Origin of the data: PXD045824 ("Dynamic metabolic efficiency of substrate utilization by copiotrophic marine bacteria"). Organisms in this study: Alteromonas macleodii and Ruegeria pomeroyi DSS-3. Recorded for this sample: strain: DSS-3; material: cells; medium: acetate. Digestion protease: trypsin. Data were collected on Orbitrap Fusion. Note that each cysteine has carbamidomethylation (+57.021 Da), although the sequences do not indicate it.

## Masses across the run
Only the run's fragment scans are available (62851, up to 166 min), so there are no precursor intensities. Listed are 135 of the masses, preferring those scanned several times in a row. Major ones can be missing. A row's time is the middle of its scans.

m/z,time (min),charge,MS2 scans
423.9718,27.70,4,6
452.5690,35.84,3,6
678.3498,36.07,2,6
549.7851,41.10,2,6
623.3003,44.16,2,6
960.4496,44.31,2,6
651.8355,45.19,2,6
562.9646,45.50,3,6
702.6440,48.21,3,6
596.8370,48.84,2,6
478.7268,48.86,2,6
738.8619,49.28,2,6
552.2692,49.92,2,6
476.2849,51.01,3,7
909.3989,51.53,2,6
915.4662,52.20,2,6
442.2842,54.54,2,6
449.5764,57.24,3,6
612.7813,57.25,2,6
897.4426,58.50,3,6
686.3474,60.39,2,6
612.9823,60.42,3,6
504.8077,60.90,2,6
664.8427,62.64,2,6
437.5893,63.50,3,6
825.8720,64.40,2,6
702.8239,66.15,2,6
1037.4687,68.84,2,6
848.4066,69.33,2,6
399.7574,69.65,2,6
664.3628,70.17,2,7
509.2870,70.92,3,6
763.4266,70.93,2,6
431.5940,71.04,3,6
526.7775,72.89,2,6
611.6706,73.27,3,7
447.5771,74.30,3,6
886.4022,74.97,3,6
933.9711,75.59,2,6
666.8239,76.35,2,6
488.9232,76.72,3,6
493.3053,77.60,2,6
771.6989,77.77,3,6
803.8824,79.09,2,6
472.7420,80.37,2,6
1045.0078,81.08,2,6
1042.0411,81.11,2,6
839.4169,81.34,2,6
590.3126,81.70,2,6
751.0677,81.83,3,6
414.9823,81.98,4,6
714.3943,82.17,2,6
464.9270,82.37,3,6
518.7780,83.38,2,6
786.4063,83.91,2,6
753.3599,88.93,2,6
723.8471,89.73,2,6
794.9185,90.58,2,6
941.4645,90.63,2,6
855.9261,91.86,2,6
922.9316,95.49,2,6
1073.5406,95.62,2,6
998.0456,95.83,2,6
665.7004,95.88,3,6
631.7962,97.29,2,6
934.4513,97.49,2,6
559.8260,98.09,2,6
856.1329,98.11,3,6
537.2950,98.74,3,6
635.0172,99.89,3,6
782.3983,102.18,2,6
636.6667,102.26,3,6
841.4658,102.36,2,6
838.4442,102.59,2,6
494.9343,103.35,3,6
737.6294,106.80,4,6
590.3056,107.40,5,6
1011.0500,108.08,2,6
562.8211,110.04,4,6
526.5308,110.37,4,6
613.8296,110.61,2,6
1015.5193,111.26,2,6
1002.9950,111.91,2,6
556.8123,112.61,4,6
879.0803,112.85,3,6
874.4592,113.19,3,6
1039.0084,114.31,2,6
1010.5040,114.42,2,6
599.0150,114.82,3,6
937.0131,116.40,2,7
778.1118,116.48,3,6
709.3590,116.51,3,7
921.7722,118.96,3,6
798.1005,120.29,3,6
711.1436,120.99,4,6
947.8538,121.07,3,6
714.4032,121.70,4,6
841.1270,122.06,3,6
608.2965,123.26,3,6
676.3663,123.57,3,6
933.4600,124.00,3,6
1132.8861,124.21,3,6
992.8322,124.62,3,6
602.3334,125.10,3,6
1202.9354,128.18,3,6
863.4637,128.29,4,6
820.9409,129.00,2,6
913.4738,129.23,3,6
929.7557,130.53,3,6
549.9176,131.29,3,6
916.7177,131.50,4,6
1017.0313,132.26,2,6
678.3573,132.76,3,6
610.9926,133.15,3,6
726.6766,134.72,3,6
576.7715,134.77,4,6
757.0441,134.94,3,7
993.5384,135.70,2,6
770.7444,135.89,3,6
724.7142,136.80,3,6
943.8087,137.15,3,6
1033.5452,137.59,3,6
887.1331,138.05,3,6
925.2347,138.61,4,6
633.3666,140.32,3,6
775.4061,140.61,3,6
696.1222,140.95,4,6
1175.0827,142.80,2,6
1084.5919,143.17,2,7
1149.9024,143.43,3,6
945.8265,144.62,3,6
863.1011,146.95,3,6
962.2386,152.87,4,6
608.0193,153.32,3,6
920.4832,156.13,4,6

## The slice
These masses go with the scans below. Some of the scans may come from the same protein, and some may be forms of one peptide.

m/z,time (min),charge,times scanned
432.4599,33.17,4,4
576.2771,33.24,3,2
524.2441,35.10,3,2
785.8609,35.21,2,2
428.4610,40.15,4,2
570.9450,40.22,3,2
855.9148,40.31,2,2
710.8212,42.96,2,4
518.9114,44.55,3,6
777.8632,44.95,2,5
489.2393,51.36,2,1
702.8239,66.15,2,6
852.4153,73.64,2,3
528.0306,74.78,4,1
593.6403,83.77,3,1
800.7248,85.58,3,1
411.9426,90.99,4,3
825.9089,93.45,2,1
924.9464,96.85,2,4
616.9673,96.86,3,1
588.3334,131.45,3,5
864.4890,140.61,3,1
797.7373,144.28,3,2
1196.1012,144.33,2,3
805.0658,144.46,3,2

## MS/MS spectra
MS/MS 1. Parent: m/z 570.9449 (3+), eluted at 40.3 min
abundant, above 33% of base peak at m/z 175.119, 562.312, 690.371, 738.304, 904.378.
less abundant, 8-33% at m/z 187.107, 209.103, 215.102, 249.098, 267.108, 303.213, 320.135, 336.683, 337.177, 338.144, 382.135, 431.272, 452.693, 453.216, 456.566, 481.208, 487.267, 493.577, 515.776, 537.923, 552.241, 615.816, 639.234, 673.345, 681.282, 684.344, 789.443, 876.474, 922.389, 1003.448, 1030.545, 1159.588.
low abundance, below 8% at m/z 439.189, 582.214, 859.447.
Candidate: VDEHAEGPSVQMQKR
Match confidence: 99%
Source protein: Small ribosomal subunit protein bS6 (rpsF, Q5LR50)
Ions assigned: y1 (175.119) | y2 (303.213) | y3 (431.272) | y4 (562.312) | y5 (690.371) | y6 (789.443) | y7 (876.474) | y8^2 (487.267) | y9 (1030.545) | y9^2 (515.776) | y10 (1159.588) | y11^2 (615.816) | y12^2 (684.344) | y12^3 (456.566) | y14^3 (537.923) | b2 (215.102) | b4 (481.208) | b5 (552.241) | b6 (681.282) | b7 (738.304) | b9 (922.389) | y5-17 (673.345) | y5-17^2 (337.177) | y7-17 (859.447) | b9-18 (904.378) | b9-18^2 (452.693) | b10-18 (1003.448) | a2 (187.107) | internal HA (209.103) | internal EH-18 (249.098) | internal EH (267.108) | internal EHA-18 (320.135) | internal EHA (338.144) | internal DEH (382.135)

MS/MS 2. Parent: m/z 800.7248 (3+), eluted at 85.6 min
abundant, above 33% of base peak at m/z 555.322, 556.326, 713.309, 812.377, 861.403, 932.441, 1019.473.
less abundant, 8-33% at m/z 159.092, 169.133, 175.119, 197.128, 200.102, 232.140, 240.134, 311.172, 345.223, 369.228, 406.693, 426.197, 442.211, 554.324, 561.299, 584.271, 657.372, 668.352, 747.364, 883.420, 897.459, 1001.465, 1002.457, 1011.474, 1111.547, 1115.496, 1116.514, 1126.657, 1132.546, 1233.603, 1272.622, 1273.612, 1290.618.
Candidate: none found

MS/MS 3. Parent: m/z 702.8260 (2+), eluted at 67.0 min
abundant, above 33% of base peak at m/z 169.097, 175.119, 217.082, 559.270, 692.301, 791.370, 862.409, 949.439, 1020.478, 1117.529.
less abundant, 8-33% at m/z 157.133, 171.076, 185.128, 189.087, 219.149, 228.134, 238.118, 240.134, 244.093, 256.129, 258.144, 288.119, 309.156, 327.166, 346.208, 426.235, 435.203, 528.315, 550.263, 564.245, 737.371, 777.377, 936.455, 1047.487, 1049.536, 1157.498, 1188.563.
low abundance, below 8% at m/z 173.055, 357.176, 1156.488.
Candidate: TDAPASAVQEMER
Match confidence: 99%
Source protein: Small ribosomal subunit protein bS6 (rpsF, Q5LR50)
Ions assigned: y1 (175.119) | y3 (435.203) | y4 (564.245) | y5 (692.301) | y6 (791.370) | y7 (862.409) | y8 (949.439) | y9 (1020.478) | y10 (1117.529) | y10^2 (559.270) | y11 (1188.563) | b2 (217.082) | b3 (288.119) | y10-18^2 (550.263) | a2 (189.087) | internal AP (169.097) | internal VQ (228.134) | internal PAS-18 (238.118) | internal APA (240.134) | internal PAS (256.129) | internal SAV (258.144) | internal APAS (327.166) | internal VQE (357.176) | internal PASAV (426.235)

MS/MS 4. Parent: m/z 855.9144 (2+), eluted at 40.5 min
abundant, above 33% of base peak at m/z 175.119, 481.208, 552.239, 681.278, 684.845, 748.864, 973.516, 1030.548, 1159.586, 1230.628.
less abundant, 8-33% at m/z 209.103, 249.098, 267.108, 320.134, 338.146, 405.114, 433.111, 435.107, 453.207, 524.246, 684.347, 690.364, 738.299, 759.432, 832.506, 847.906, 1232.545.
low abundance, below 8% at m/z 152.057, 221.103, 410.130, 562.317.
Same neutral mass as scan 1, at another charge and at about the same time. Recurring here: that scan's b6, b7, y1, y4, y5, y9, y10 and y12^2.
Candidate: VDEHAEGPSVQMQKR
Match confidence: 99%
Source protein: Small ribosomal subunit protein bS6 (rpsF, Q5LR50)
Ions assigned: y1 (175.119) | y4 (562.317) | y5 (690.364) | y8 (973.516) | y9 (1030.548) | y10 (1159.586) | y11 (1230.628) | y12^2 (684.347) | y13^2 (748.864) | b4 (481.208) | b5 (552.239) | b6 (681.278) | b7 (738.299) | a4 (453.207) | a5 (524.246) | internal HA (209.103) | internal EH-18 (249.098) | internal EH (267.108) | internal EHA-18 (320.134) | internal EHA (338.146) | y12^2+i (684.845)

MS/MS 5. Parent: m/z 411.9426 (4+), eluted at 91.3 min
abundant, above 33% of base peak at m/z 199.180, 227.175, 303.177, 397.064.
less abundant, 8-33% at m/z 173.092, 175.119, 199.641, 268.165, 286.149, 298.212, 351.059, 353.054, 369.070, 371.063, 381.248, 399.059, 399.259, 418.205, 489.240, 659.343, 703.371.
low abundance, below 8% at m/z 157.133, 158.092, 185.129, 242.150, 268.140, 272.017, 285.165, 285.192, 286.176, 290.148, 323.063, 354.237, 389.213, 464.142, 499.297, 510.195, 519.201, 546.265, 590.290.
Candidate: no confident match

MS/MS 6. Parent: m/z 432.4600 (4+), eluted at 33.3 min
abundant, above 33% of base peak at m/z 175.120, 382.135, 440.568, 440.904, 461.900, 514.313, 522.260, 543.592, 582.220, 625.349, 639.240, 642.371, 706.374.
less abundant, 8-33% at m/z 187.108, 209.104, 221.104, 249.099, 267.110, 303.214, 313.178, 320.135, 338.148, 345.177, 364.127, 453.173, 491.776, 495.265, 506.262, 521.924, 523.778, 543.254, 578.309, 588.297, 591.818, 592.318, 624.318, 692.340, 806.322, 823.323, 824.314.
Against scan 4, the neutral mass is about 16.00 Da heavier. Shared peaks include scan 4's y1. Shifted by that mass, divided by the ion's charge: scan 4's y4 to 578.309, y5 to 706.374, y12^2 to 692.340.
Candidate: VDEHAEGPSVQM(ox)QKR
Match confidence: 99%
Source protein: Small ribosomal subunit protein bS6 (rpsF, Q5LR50)
Ions assigned: y1 (175.120) | y2 (303.214) | y4 (578.309) | y5 (706.374) | y8^2 (495.265) | y9^2 (523.778) | y10^2 (588.297) | y12^2 (692.340) | y12^3 (461.900) | y14^3 (543.254) | y4-64 (514.313) | y5-64 (642.371) | y5-17^2 (345.177) | y9-64^2 (491.776) | a2 (187.108) | internal EHA-18 (320.135) | internal EHA (338.148) | internal DEH-18 (364.127) | internal DEH (382.135) | internal DEHA (453.173) | y14^3+i (543.592)

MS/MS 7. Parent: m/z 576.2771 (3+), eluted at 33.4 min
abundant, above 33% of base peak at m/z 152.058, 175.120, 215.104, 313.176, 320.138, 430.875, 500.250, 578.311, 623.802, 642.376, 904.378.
Against scan 1, this peptide measures about 16.00 Da heavier. The peaks in common include scan 1's b2 and y1. Shifted by that mass, divided by the ion's charge: that scan's y4 to 578.311, y11^2 to 623.802.
Candidate: VDEHAEGPSVQM(ox)QKR
Match confidence: 90%
Source protein: Small ribosomal subunit protein bS6 (rpsF, Q5LR50)
Ions assigned: y1 (175.120) | y4 (578.311) | y11^2 (623.802) | b2 (215.104) | b9-18 (904.378)

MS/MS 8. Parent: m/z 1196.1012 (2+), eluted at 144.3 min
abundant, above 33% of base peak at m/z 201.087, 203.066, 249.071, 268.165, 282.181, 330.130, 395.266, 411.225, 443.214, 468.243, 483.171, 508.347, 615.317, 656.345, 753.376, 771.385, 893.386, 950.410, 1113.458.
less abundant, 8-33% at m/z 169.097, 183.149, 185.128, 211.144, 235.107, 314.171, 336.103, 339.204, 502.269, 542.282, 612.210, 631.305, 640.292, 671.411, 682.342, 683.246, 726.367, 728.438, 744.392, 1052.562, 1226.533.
Candidate: LAEEVGTAPALILYGPLAEFSDD
Match confidence: 99%
Source protein: uroporphyrinogen-III C-methyltransferase (cobA-2, Q5LPH5)
Ions assigned: y2 (249.071) | y3 (336.103) | y4 (483.171) | y5 (612.210) | y6 (683.246) | y8 (893.386) | y9 (950.410) | b2 (185.128) | b3 (314.171) | b4 (443.214) | b5 (542.282) | b8 (771.385) | b11 (1052.562) | b7-18 (682.342) | b8-18 (753.376) | internal AP (169.097) | internal PL-28 (183.149) | internal AE (201.087) | internal SD (203.066) | internal PL (211.144) | internal FS (235.107) | internal GPL (268.165) | internal PAL (282.181) | internal AEE (330.130) | internal GPLA (339.204) | internal PALI (395.266) | internal PLAE (411.225) | internal PALIL (508.347) | internal PALILY (671.411)

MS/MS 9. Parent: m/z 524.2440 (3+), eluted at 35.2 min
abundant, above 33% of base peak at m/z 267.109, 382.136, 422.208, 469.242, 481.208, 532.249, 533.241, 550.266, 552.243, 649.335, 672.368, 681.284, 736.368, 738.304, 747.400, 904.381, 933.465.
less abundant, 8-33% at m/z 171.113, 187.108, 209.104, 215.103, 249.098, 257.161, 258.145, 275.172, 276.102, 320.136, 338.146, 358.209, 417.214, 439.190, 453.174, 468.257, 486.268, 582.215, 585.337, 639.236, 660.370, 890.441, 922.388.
Relative to scan 6, this peptide measures about 156.10 Da lighter. Moved by the same mass, divided by the ion's charge: that scan's y4 to 422.208 (y3 here), y5 to 550.266 (y4 here), y8^2 to 417.214 (y7^2 here).
Candidate: VDEHAEGPSVQM(ox)QK
Match confidence: 99%
Source protein: Small ribosomal subunit protein bS6 (rpsF, Q5LR50)
Ions assigned: y2 (275.172) | y3 (422.208) | y4 (550.266) | y5 (649.335) | y6 (736.368) | y7^2 (417.214) | y8 (890.441) | b2 (215.103) | b4 (481.208) | b5 (552.243) | b6 (681.284) | b7 (738.304) | b9 (922.388) | y2-18 (257.161) | y2-17 (258.145) | y3-64 (358.209) | y4-64 (486.268) | y4-17 (533.241) | y5-64 (585.337) | y6-64 (672.368) | b9-18 (904.381) | a2 (187.108) | internal HA (209.104) | internal EH-18 (249.098) | internal EH (267.109) | internal QM(ox) (276.102) | internal EHA-18 (320.136) | internal EHA (338.146) | internal DEH (382.136) | internal DEHA (453.174)

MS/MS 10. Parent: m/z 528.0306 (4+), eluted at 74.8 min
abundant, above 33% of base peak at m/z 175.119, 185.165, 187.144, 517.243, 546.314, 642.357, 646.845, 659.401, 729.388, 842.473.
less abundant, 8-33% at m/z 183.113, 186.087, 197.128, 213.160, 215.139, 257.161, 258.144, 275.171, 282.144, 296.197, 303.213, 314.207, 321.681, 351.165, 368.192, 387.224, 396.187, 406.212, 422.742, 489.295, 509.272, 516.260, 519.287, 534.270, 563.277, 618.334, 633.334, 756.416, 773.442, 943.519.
Candidate: VLTIKVDEHAEGPSVQMQK
Match confidence: 90%
Source protein: Small ribosomal subunit protein bS6 (rpsF, Q5LR50)
Ions assigned: y2 (275.171) | y3 (406.212) | y4 (534.270) | y5 (633.334) | b2 (213.160) | b3 (314.207) | b11^2 (618.334) | b12^2 (646.845) | y2-18 (257.161) | y2-17 (258.144) | y4-18 (516.260) | y4-17 (517.243) | b3-18 (296.197) | a2 (185.165)

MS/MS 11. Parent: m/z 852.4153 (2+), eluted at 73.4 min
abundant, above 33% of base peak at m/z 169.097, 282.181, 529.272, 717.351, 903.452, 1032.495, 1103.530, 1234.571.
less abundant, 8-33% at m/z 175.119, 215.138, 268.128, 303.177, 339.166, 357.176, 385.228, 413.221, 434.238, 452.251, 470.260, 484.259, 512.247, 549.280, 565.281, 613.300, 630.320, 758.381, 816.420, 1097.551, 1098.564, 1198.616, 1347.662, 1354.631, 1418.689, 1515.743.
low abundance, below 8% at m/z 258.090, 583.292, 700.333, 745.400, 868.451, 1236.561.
Candidate: STPALMAESVSTPEQR
Match confidence: 99%
Source protein: uroporphyrinogen-III C-methyltransferase (cobA-2, Q5LPH5)
Ions assigned: y1 (175.119) | y2 (303.177) | y4 (529.272) | y5 (630.320) | y6 (717.351) | y7 (816.420) | y8 (903.452) | y9 (1032.495) | y10 (1103.530) | y11 (1234.571) | y12 (1347.662) | y13 (1418.689) | y14 (1515.743) | y14^2 (758.381) | b4 (357.176) | b5 (470.260) | y4-17 (512.247) | b3-18 (268.128) | b4-18 (339.166) | b5-18 (452.251) | b6-18 (583.292) | internal PA (169.097) | internal PAL (282.181) | internal PALM (413.221) | internal PALMA (484.259) | internal PALMAE (613.300)

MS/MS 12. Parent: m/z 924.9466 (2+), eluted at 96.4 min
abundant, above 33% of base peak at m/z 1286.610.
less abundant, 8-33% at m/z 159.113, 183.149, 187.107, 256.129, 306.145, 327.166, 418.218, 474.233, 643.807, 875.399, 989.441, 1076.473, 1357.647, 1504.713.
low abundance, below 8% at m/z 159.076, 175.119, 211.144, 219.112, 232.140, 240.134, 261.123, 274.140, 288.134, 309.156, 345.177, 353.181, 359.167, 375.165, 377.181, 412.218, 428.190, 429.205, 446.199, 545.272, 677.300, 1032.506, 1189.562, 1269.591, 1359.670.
Candidate: SVSAFAPISNPTGSDWGR
Match confidence: 99%
Source protein: S-formylglutathione hydrolase (SPO3829, Q5LLU2)
Ions assigned: y1 (175.119) | y2 (232.140) | y3 (418.218) | y6 (677.300) | y8 (875.399) | y9 (989.441) | y10 (1076.473) | y11 (1189.562) | y12 (1286.610) | y12^2 (643.807) | y13 (1357.647) | y14 (1504.713) | b2 (187.107) | b3 (274.140) | b4 (345.177) | y12-17 (1269.591) | b3-18 (256.129) | b4-18 (327.166) | b5-18 (474.233) | b6-18 (545.272) | a2 (159.113) | internal SA (159.076) | internal PI-28 (183.149) | internal PI (211.144) | internal AF (219.112) | internal SAF-18 (288.134) | internal SAF (306.145) | internal SAFA (377.181) | internal PISN (412.218)

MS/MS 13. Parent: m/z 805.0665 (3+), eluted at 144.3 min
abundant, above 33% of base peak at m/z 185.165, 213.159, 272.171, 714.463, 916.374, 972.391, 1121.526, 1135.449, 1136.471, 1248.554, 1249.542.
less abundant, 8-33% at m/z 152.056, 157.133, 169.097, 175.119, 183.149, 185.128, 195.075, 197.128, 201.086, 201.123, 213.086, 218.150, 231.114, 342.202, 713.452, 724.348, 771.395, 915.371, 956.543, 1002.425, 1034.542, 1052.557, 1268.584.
Candidate: LAEEVGTAPALILYGPLAEFSDD with a sodium ion in place of a proton (+21.982 Da) (unlocalised)
Match confidence: 40%
Source protein: uroporphyrinogen-III C-methyltransferase (cobA-2, Q5LPH5), if the peptide is right
Ions assigned: y8 (915.371) | y9 (972.391) | y10 (1135.449) | y11 (1248.554) | b2 (185.128) | b8 (771.395) | b11 (1052.557) | b11-18 (1034.542) | a2 (157.133)

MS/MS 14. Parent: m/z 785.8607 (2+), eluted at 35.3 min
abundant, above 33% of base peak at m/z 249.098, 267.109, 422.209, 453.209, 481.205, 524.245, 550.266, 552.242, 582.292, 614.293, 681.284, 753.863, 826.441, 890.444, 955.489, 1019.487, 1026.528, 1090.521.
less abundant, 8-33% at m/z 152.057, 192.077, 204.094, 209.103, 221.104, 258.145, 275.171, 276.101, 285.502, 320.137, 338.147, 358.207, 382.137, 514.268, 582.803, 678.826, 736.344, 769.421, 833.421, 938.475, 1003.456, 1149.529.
The same neutral mass as scan 9, at another charge and at about the same time. The peaks in common include that scan's b4, b5, b6, y2, y3, y4 and y8.
Candidate: VDEHAEGPSVQM(ox)QK
Match confidence: 99%
Source protein: Small ribosomal subunit protein bS6 (rpsF, Q5LR50)
Ions assigned: y2 (275.171) | y3 (422.209) | y4 (550.266) | y7 (833.421) | y8 (890.444) | y9 (1019.487) | y10 (1090.521) | y11^2 (614.293) | b4 (481.205) | b5 (552.242) | b6 (681.284) | b11 (1149.529) | y2-17 (258.145) | y3-64 (358.207) | y7-64 (769.421) | y8-64 (826.441) | y9-64 (955.489) | y10-64 (1026.528) | y11-64^2 (582.292) | b10-18 (1003.456) | a4 (453.209) | a5 (524.245) | precursor-64^2 (753.863) | internal HA (209.103) | internal EH-18 (249.098) | internal EH (267.109) | internal QM(ox) (276.101) | internal EHA-18 (320.137) | internal EHA (338.147) | internal DEH (382.137)

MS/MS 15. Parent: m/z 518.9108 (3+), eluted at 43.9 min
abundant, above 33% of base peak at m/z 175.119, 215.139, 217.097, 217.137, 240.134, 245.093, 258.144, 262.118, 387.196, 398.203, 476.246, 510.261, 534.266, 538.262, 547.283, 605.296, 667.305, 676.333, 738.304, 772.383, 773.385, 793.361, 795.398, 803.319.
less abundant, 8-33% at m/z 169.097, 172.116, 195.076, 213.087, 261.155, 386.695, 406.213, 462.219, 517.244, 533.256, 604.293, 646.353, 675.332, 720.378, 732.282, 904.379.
Against scan 9, this peptide measures about 16.00 Da lighter. Shared peaks include that scan's b7. Moved by the same mass: scan 9's y3 to 406.213, y4 to 534.266, y6 to 720.378.
Candidate: VDEHAEGPSVQMQK
Match confidence: 90%
Source protein: Small ribosomal subunit protein bS6 (rpsF, Q5LR50)
Ions assigned: y3 (406.213) | y4 (534.266) | y6 (720.378) | b7 (738.304) | y2-17 (258.144) | y4-17 (517.244) | b9-18 (904.379)

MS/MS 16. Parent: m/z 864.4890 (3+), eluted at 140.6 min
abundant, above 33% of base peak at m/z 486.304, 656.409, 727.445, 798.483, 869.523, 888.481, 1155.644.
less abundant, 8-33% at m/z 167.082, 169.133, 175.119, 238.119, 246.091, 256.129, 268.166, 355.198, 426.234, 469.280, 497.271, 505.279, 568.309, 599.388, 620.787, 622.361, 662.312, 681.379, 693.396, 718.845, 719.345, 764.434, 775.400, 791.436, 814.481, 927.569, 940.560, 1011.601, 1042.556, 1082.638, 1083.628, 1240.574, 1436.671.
Candidate: AAGIGYEIIPGIPSAVAAAAAAGIPLTR
Match confidence: 99%
Source protein: uroporphyrinogen-III C-methyltransferase (cobA-2, Q5LPH5)
Ions assigned: y1 (175.119) | y4 (486.304) | y5 (599.388) | y6 (656.409) | y7 (727.445) | y8 (798.483) | y9 (869.523) | y10 (940.560) | y11 (1011.601) | y12 (1082.638) | b7 (662.312) | b8 (775.400) | b9 (888.481) | b11 (1042.556) | b12 (1155.644) | y4-17 (469.280) | internal PSA-18 (238.119) | internal PSA (256.129) | internal IPG (268.166) | internal GIPS (355.198) | internal PSAVA (426.234) | internal PSAVAA (497.271)

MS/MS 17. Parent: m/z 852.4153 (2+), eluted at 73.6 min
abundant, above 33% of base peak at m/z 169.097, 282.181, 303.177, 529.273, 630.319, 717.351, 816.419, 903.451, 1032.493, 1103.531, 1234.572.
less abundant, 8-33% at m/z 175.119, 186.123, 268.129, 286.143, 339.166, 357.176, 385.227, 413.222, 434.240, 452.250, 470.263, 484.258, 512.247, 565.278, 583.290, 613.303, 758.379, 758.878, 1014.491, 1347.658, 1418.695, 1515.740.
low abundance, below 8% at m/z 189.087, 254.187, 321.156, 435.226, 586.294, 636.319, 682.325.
Same precursor as scan 11 and at about the same time. Recurring here: scan 11's y8, y9, y10, y11, y12, y13, y14 and y14^2.
Candidate: STPALMAESVSTPEQR
Match confidence: 99%
Source protein: uroporphyrinogen-III C-methyltransferase (cobA-2, Q5LPH5)
Ions assigned: y1 (175.119) | y2 (303.177) | y4 (529.273) | y5 (630.319) | y6 (717.351) | y7 (816.419) | y8 (903.451) | y9 (1032.493) | y10 (1103.531) | y11 (1234.572) | y12 (1347.658) | y13 (1418.695) | y14 (1515.740) | y14^2 (758.379) | b2 (189.087) | b4 (357.176) | b5 (470.263) | y4-17 (512.247) | y9-18 (1014.491) | b3-18 (268.129) | b4-18 (339.166) | b5-18 (452.250) | b6-18 (583.290) | internal PA (169.097) | internal PAL (282.181) | internal PALM (413.222) | internal PALMA (484.258) | internal PALMAE (613.303) | y14^2+i (758.878)

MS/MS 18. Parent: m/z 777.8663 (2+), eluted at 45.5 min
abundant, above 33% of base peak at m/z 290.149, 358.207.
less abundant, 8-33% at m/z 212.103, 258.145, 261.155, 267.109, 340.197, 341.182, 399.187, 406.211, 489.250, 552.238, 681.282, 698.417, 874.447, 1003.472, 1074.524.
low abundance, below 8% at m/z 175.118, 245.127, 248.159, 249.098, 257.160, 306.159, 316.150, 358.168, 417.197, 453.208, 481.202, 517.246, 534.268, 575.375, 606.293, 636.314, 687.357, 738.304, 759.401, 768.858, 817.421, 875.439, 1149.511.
Same neutral mass as scan 15, in a different charge state, but 2 min later. Recurring here: scan 15's b7, y3 and y4.
Candidate: VDEHAEGPSVQMQK
Match confidence: 99%
Source protein: Small ribosomal subunit protein bS6 (rpsF, Q5LR50)
Ions assigned: y3 (406.211) | y4 (534.268) | y7 (817.421) | y8 (874.447) | y10 (1074.524) | y11^2 (606.293) | b4 (481.202) | b5 (552.238) | b6 (681.282) | b7 (738.304) | b11 (1149.511) | y2-18 (257.160) | y2-17 (258.145) | y4-17 (517.246) | a3 (316.150) | a4 (453.208) | precursor-18^2 (768.858) | internal GPSV (341.182)

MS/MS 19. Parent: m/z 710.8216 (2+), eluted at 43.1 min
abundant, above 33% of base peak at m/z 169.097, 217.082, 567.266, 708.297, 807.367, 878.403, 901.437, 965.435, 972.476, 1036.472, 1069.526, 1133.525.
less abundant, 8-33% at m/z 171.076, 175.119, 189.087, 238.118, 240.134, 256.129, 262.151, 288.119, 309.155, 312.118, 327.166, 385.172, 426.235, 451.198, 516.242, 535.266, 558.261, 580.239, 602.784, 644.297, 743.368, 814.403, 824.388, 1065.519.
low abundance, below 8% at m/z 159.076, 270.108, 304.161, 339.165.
Compared with scan 3, this peptide measures about 15.99 Da heavier. The peaks in common include that scan's b2, b3 and y1. Moved by the same mass: that scan's y3 to 451.198, y4 to 580.239, y5 to 708.297, y6 to 807.367, y7 to 878.403.
Candidate: TDAPASAVQEM(ox)ER
Match confidence: 99%
Source protein: Small ribosomal subunit protein bS6 (rpsF, Q5LR50)
Ions assigned: y1 (175.119) | y2 (304.161) | y3 (451.198) | y4 (580.239) | y5 (708.297) | y6 (807.367) | y7 (878.403) | y8 (965.435) | y9 (1036.472) | y10 (1133.525) | y10^2 (567.266) | y11^2 (602.784) | b2 (217.082) | b3 (288.119) | b4 (385.172) | y4-64 (516.242) | y5-64 (644.297) | y6-64 (743.368) | y7-64 (814.403) | y8-64 (901.437) | y9-64 (972.476) | y10-64 (1069.526) | y10-64^2 (535.266) | y10-18^2 (558.261) | b3-18 (270.108) | a2 (189.087) | internal AS (159.076) | internal AP (169.097) | internal PAS-18 (238.118) | internal APA (240.134) | internal PAS (256.129) | internal APAS (327.166) | internal PASAV (426.235)

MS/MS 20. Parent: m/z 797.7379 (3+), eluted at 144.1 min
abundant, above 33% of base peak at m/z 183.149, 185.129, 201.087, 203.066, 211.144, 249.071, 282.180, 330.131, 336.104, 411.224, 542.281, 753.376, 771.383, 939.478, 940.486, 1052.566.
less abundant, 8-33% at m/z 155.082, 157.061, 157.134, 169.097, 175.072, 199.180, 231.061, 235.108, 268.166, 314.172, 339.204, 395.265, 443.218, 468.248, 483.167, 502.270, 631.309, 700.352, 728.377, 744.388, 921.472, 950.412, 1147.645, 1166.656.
The same neutral mass as scan 8, in a different charge state and at about the same time. The peaks in common include scan 8's b4, b5, b8, b11, y2, y3, y4 and y9.
Candidate: LAEEVGTAPALILYGPLAEFSDD
Match confidence: 99%
Source protein: uroporphyrinogen-III C-methyltransferase (cobA-2, Q5LPH5)
Ions assigned: y2 (249.071) | y3 (336.104) | y4 (483.167) | y9 (950.412) | b2 (185.129) | b3 (314.172) | b4 (443.218) | b5 (542.281) | b7 (700.352) | b8 (771.383) | b10 (939.478) | b11 (1052.566) | y2-18 (231.061) | b8-18 (753.376) | b10-18 (921.472) | b12-18 (1147.645) | a2 (157.134) | internal GP (155.082) | internal AP (169.097) | internal SD-28 (175.072) | internal PL-28 (183.149) | internal AE (201.087) | internal SD (203.066) | internal PL (211.144) | internal FS (235.108) | internal GPL (268.166) | internal PAL (282.180) | internal AEE (330.131) | internal GPLA (339.204) | internal PALI (395.265) | internal PLAE (411.224) | b10+i (940.486)

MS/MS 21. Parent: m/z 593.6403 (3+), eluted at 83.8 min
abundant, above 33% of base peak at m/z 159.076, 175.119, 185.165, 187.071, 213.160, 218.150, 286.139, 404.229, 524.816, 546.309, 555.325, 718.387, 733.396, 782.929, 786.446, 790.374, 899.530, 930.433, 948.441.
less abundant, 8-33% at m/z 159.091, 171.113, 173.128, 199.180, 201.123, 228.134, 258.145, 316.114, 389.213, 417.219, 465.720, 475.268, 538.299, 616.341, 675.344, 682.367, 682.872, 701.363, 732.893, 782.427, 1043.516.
Candidate: KQLNAYLGTDEAAWAK
Match confidence: 99%
Source protein: S-formylglutathione hydrolase (SPO3829, Q5LLU2)
Ions assigned: y2 (218.150) | y3 (404.229) | y4 (475.268) | y5 (546.309) | y6 (675.344) | y7 (790.374) | y9 (948.441) | b5 (555.325) | b6 (718.387) | y2-17 (201.123) | y9-18 (930.433) | y9-18^2 (465.720) | y10-18 (1043.516) | b5-17 (538.299) | b6-17 (701.363) | internal GT (159.076) | internal LG (171.113) | internal LN (228.134) | internal DEA (316.114) | imm W (159.091)

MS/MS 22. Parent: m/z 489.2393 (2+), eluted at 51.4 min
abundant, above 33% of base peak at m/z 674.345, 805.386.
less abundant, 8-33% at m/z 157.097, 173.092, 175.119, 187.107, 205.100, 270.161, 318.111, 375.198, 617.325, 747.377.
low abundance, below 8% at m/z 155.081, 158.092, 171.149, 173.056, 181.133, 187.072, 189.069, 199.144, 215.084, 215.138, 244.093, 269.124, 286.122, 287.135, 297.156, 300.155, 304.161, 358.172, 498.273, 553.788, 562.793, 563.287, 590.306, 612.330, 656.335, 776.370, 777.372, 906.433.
Candidate: ATMGELAER
Match confidence: 99%
Source protein: uroporphyrinogen-III C-methyltransferase (cobA-2, Q5LPH5)
Ions assigned: y1 (175.119) | y2 (304.161) | y3 (375.198) | y5 (617.325) | y6 (674.345) | y7 (805.386) | y8 (906.433) | b2 (173.092) | y1-17 (158.092) | y2-17 (287.135) | y3-17 (358.172) | y6-18 (656.335) | b2-18 (155.081) | b3-18 (286.122) | internal GE (187.072) | internal MG (189.069) | internal GEL (300.155) | internal MGE (318.111)

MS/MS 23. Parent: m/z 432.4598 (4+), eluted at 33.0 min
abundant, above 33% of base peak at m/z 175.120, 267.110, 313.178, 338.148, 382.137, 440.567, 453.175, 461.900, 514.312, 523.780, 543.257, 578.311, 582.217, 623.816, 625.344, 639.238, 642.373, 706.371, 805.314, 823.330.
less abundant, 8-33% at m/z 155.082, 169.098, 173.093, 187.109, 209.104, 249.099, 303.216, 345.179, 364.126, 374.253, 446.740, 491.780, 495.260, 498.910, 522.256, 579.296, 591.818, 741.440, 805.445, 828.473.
The same neutral mass as scan 7, in a different charge state and at about the same time. Recurring here: scan 7's y1, y4 and y11^2.
Candidate: VDEHAEGPSVQM(ox)QKR
Match confidence: 99%
Source protein: Small ribosomal subunit protein bS6 (rpsF, Q5LR50)
Ions assigned: y1 (175.120) | y2 (303.216) | y4 (578.311) | y5 (706.371) | y6 (805.445) | y7^2 (446.740) | y9^2 (523.780) | y11^2 (623.816) | y12^3 (461.900) | y14^3 (543.257) | y4-64 (514.312) | y5-64 (642.373) | y5-17^2 (345.179) | y6-64 (741.440) | y7-64 (828.473) | y9-64^2 (491.780) | y10-18^2 (579.296) | y11-64^2 (591.818) | a2 (187.109) | internal EHA (338.148) | internal DEH-18 (364.126) | internal DEH (382.137) | internal DEHA (453.175)

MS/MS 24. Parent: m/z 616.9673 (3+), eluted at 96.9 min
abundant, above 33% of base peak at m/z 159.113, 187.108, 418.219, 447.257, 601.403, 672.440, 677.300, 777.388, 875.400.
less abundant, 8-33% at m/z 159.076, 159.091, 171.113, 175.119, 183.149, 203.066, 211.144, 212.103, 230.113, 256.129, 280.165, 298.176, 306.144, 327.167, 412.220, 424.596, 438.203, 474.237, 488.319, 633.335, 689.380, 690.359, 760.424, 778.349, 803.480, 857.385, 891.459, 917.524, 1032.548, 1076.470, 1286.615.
The same neutral mass as scan 12, in a different charge state and at about the same time. Shared peaks include scan 12's b2, y1, y3, y6, y8, y10 and y12.
Candidate: SVSAFAPISNPTGSDWGR
Match confidence: 90%
Source protein: S-formylglutathione hydrolase (SPO3829, Q5LLU2)
Ions assigned: y1 (175.119) | y3 (418.219) | y6 (677.300) | y7 (778.349) | y8 (875.400) | y8^2 (438.203) | y10 (1076.470) | y12 (1286.615) | b2 (187.108) | y8-18 (857.385) | b3-18 (256.129) | b4-18 (327.167) | b5-18 (474.237) | a2 (159.113) | internal SA (159.076) | internal PI-28 (183.149) | internal PI (211.144) | internal NP (212.103) | internal PIS-18 (280.165) | internal PIS (298.176) | internal SAF (306.144) | internal PISN (412.220) | imm W (159.091)
Likely interfering peptide: SDDNMALSILR (2+, m/z 617.81): b2 (203.066) | y4 (488.319) | y5 (601.403) | y6 (672.440) | y7 (803.480) | y8 (917.524) | y9 (1032.548)

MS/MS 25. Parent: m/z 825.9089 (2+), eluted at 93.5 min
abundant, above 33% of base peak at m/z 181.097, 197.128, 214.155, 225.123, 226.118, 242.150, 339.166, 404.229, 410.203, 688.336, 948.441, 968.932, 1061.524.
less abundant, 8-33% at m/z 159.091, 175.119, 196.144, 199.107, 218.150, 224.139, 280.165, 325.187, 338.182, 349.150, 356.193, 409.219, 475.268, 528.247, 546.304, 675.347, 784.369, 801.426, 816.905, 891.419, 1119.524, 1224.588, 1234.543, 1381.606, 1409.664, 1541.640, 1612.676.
Compared with scan 21, the neutral mass is about 128.10 Da lighter. Shared peaks include scan 21's y2, y3, y4, y5, y6 and y9.
Candidate: QLNAYLGTDEAAWAK
Match confidence: 99%
Source protein: S-formylglutathione hydrolase (SPO3829, Q5LLU2)
Ions assigned: y2 (218.150) | y3 (404.229) | y4 (475.268) | y5 (546.304) | y6 (675.347) | y8 (891.419) | y9 (948.441) | y10 (1061.524) | y11 (1224.588) | y13 (1409.664) | b2 (242.150) | b3 (356.193) | b2-18 (224.139) | b2-17 (225.123) | b3-18 (338.182) | b3-17 (339.166) | b4-18 (409.219) | b4-17 (410.203) | a2 (214.155) | precursor-18^2 (816.905) | internal NAY (349.150) | imm W (159.091)

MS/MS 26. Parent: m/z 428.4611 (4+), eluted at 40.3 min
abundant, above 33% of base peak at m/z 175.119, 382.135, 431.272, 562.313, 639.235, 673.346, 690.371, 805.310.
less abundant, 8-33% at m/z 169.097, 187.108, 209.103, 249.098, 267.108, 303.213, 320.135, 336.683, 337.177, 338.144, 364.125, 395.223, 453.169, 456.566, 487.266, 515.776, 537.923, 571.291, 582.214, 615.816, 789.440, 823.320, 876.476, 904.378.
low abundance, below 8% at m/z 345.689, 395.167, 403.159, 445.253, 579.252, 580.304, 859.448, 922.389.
Same neutral mass as scan 4, at another charge and at about the same time. Recurring here: that scan's y1, y4 and y5.
Candidate: VDEHAEGPSVQMQKR
Match confidence: 99%
Source protein: Small ribosomal subunit protein bS6 (rpsF, Q5LR50)
Ions assigned: y1 (175.119) | y2 (303.213) | y3 (431.272) | y4 (562.313) | y5 (690.371) | y5^2 (345.689) | y6 (789.440) | y6^2 (395.223) | y7 (876.476) | y8^2 (487.266) | y9^2 (515.776) | y10^2 (580.304) | y11^2 (615.816) | y12^3 (456.566) | y14^3 (537.923) | b9 (922.389) | y5-17 (673.346) | y5-17^2 (337.177) | y7-17 (859.448) | y10-18^2 (571.291) | b9-18 (904.378) | a2 (187.108) | internal HA (209.103) | internal EH-18 (249.098) | internal EH (267.108) | internal EHA-18 (320.135) | internal EHA (338.144) | internal DEH-18 (364.125) | internal DEH (382.135) | internal HAEG (395.167) | internal DEHA (453.169)

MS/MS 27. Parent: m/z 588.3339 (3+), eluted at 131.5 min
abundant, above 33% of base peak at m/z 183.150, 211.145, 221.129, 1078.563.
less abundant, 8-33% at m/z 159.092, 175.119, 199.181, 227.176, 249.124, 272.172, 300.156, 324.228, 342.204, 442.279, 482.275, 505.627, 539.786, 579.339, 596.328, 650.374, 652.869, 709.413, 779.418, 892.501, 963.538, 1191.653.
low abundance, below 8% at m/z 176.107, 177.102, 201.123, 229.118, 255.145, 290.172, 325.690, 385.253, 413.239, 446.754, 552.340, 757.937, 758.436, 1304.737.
Candidate: TFPLLLDALEAHGLPR
Match confidence: 99%
Source protein: uroporphyrinogen-III C-methyltransferase (cobA-2, Q5LPH5)
Ions assigned: y1 (175.119) | y2 (272.172) | y3 (385.253) | y4 (442.279) | y5 (579.339) | y5^2 (290.172) | y6 (650.374) | y6^2 (325.690) | y7 (779.418) | y8 (892.501) | y8^2 (446.754) | y9 (963.538) | y9^2 (482.275) | y10 (1078.563) | y10^2 (539.786) | y11 (1191.653) | y11^2 (596.328) | y12 (1304.737) | y12^2 (652.869) | y13^2 (709.413) | y14^2 (757.937) | y14^3 (505.627) | b2 (249.124) | y2-17 (255.145) | a2 (221.129) | internal PL-28 (183.150) | internal LL-28 (199.181) | internal LD-28 (201.123) | internal PL (211.145) | internal LL (227.176) | internal LD (229.118) | internal LDA (300.156) | internal PLL (324.228) | internal LLD (342.204) | internal LLDA (413.239) | internal PLLLD (552.340) | y14^2+i (758.436)

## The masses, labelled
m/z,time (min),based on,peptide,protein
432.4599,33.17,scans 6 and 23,VDEHAEGPSVQM(ox)QKR,rpsF
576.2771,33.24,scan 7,VDEHAEGPSVQM(ox)QKR,rpsF
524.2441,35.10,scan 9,VDEHAEGPSVQM(ox)QK,rpsF
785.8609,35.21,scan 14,VDEHAEGPSVQM(ox)QK,rpsF
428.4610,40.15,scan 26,VDEHAEGPSVQMQKR,rpsF
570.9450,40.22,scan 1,VDEHAEGPSVQMQKR,rpsF
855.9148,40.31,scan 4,VDEHAEGPSVQMQKR,rpsF
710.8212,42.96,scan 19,TDAPASAVQEM(ox)ER,rpsF
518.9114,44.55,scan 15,VDEHAEGPSVQMQK,rpsF
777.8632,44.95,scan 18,VDEHAEGPSVQMQK,rpsF
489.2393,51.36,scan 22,ATMGELAER,cobA-2
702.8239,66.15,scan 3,TDAPASAVQEMER,rpsF
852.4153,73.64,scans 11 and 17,STPALMAESVSTPEQR,cobA-2
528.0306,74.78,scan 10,VLTIKVDEHAEGPSVQMQK,rpsF
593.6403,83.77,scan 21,KQLNAYLGTDEAAWAK,S-formylglutathione hydrolase (Q5LLU2)
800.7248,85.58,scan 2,unknown,-
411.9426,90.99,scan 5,unknown,-
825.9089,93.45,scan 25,QLNAYLGTDEAAWAK,S-formylglutathione hydrolase (Q5LLU2)
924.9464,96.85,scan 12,SVSAFAPISNPTGSDWGR,S-formylglutathione hydrolase (Q5LLU2)
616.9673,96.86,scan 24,SVSAFAPISNPTGSDWGR,S-formylglutathione hydrolase (Q5LLU2)
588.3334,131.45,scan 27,TFPLLLDALEAHGLPR,cobA-2
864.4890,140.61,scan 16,AAGIGYEIIPGIPSAVAAAAAAGIPLTR,cobA-2
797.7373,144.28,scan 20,LAEEVGTAPALILYGPLAEFSDD,cobA-2
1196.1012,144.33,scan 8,LAEEVGTAPALILYGPLAEFSDD,cobA-2
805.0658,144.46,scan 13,"LAEEVGTAPALILYGPLAEFSDD plus a sodium ion in place of a proton (+21.982 Da), site not determined (only a guess)","cobA-2, if the peptide is right"

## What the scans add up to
- Scans 1, 3, 4, 6, 7, 9, 10, 14, 15, 18, 19, 23 and 26: 4 peptides of Small ribosomal subunit protein bS6 (rpsF, Q5LR50). These scans cover residues 65-77 and 88-107 of its 117 residues.
- Scans 8, 11, 16, 17, 20, 22 and 27: 5 peptides of uroporphyrinogen-III C-methyltransferase (cobA-2, Q5LPH5). These scans cover residues 106-133, 176-207 and 211-242 of its 242 residues. Scan 13 may belong here too.
- Scans 12, 21, 24 and 25: 3 peptides of S-formylglutathione hydrolase (SPO3829, Q5LLU2). These scans cover residues 166-199 of its 278 residues.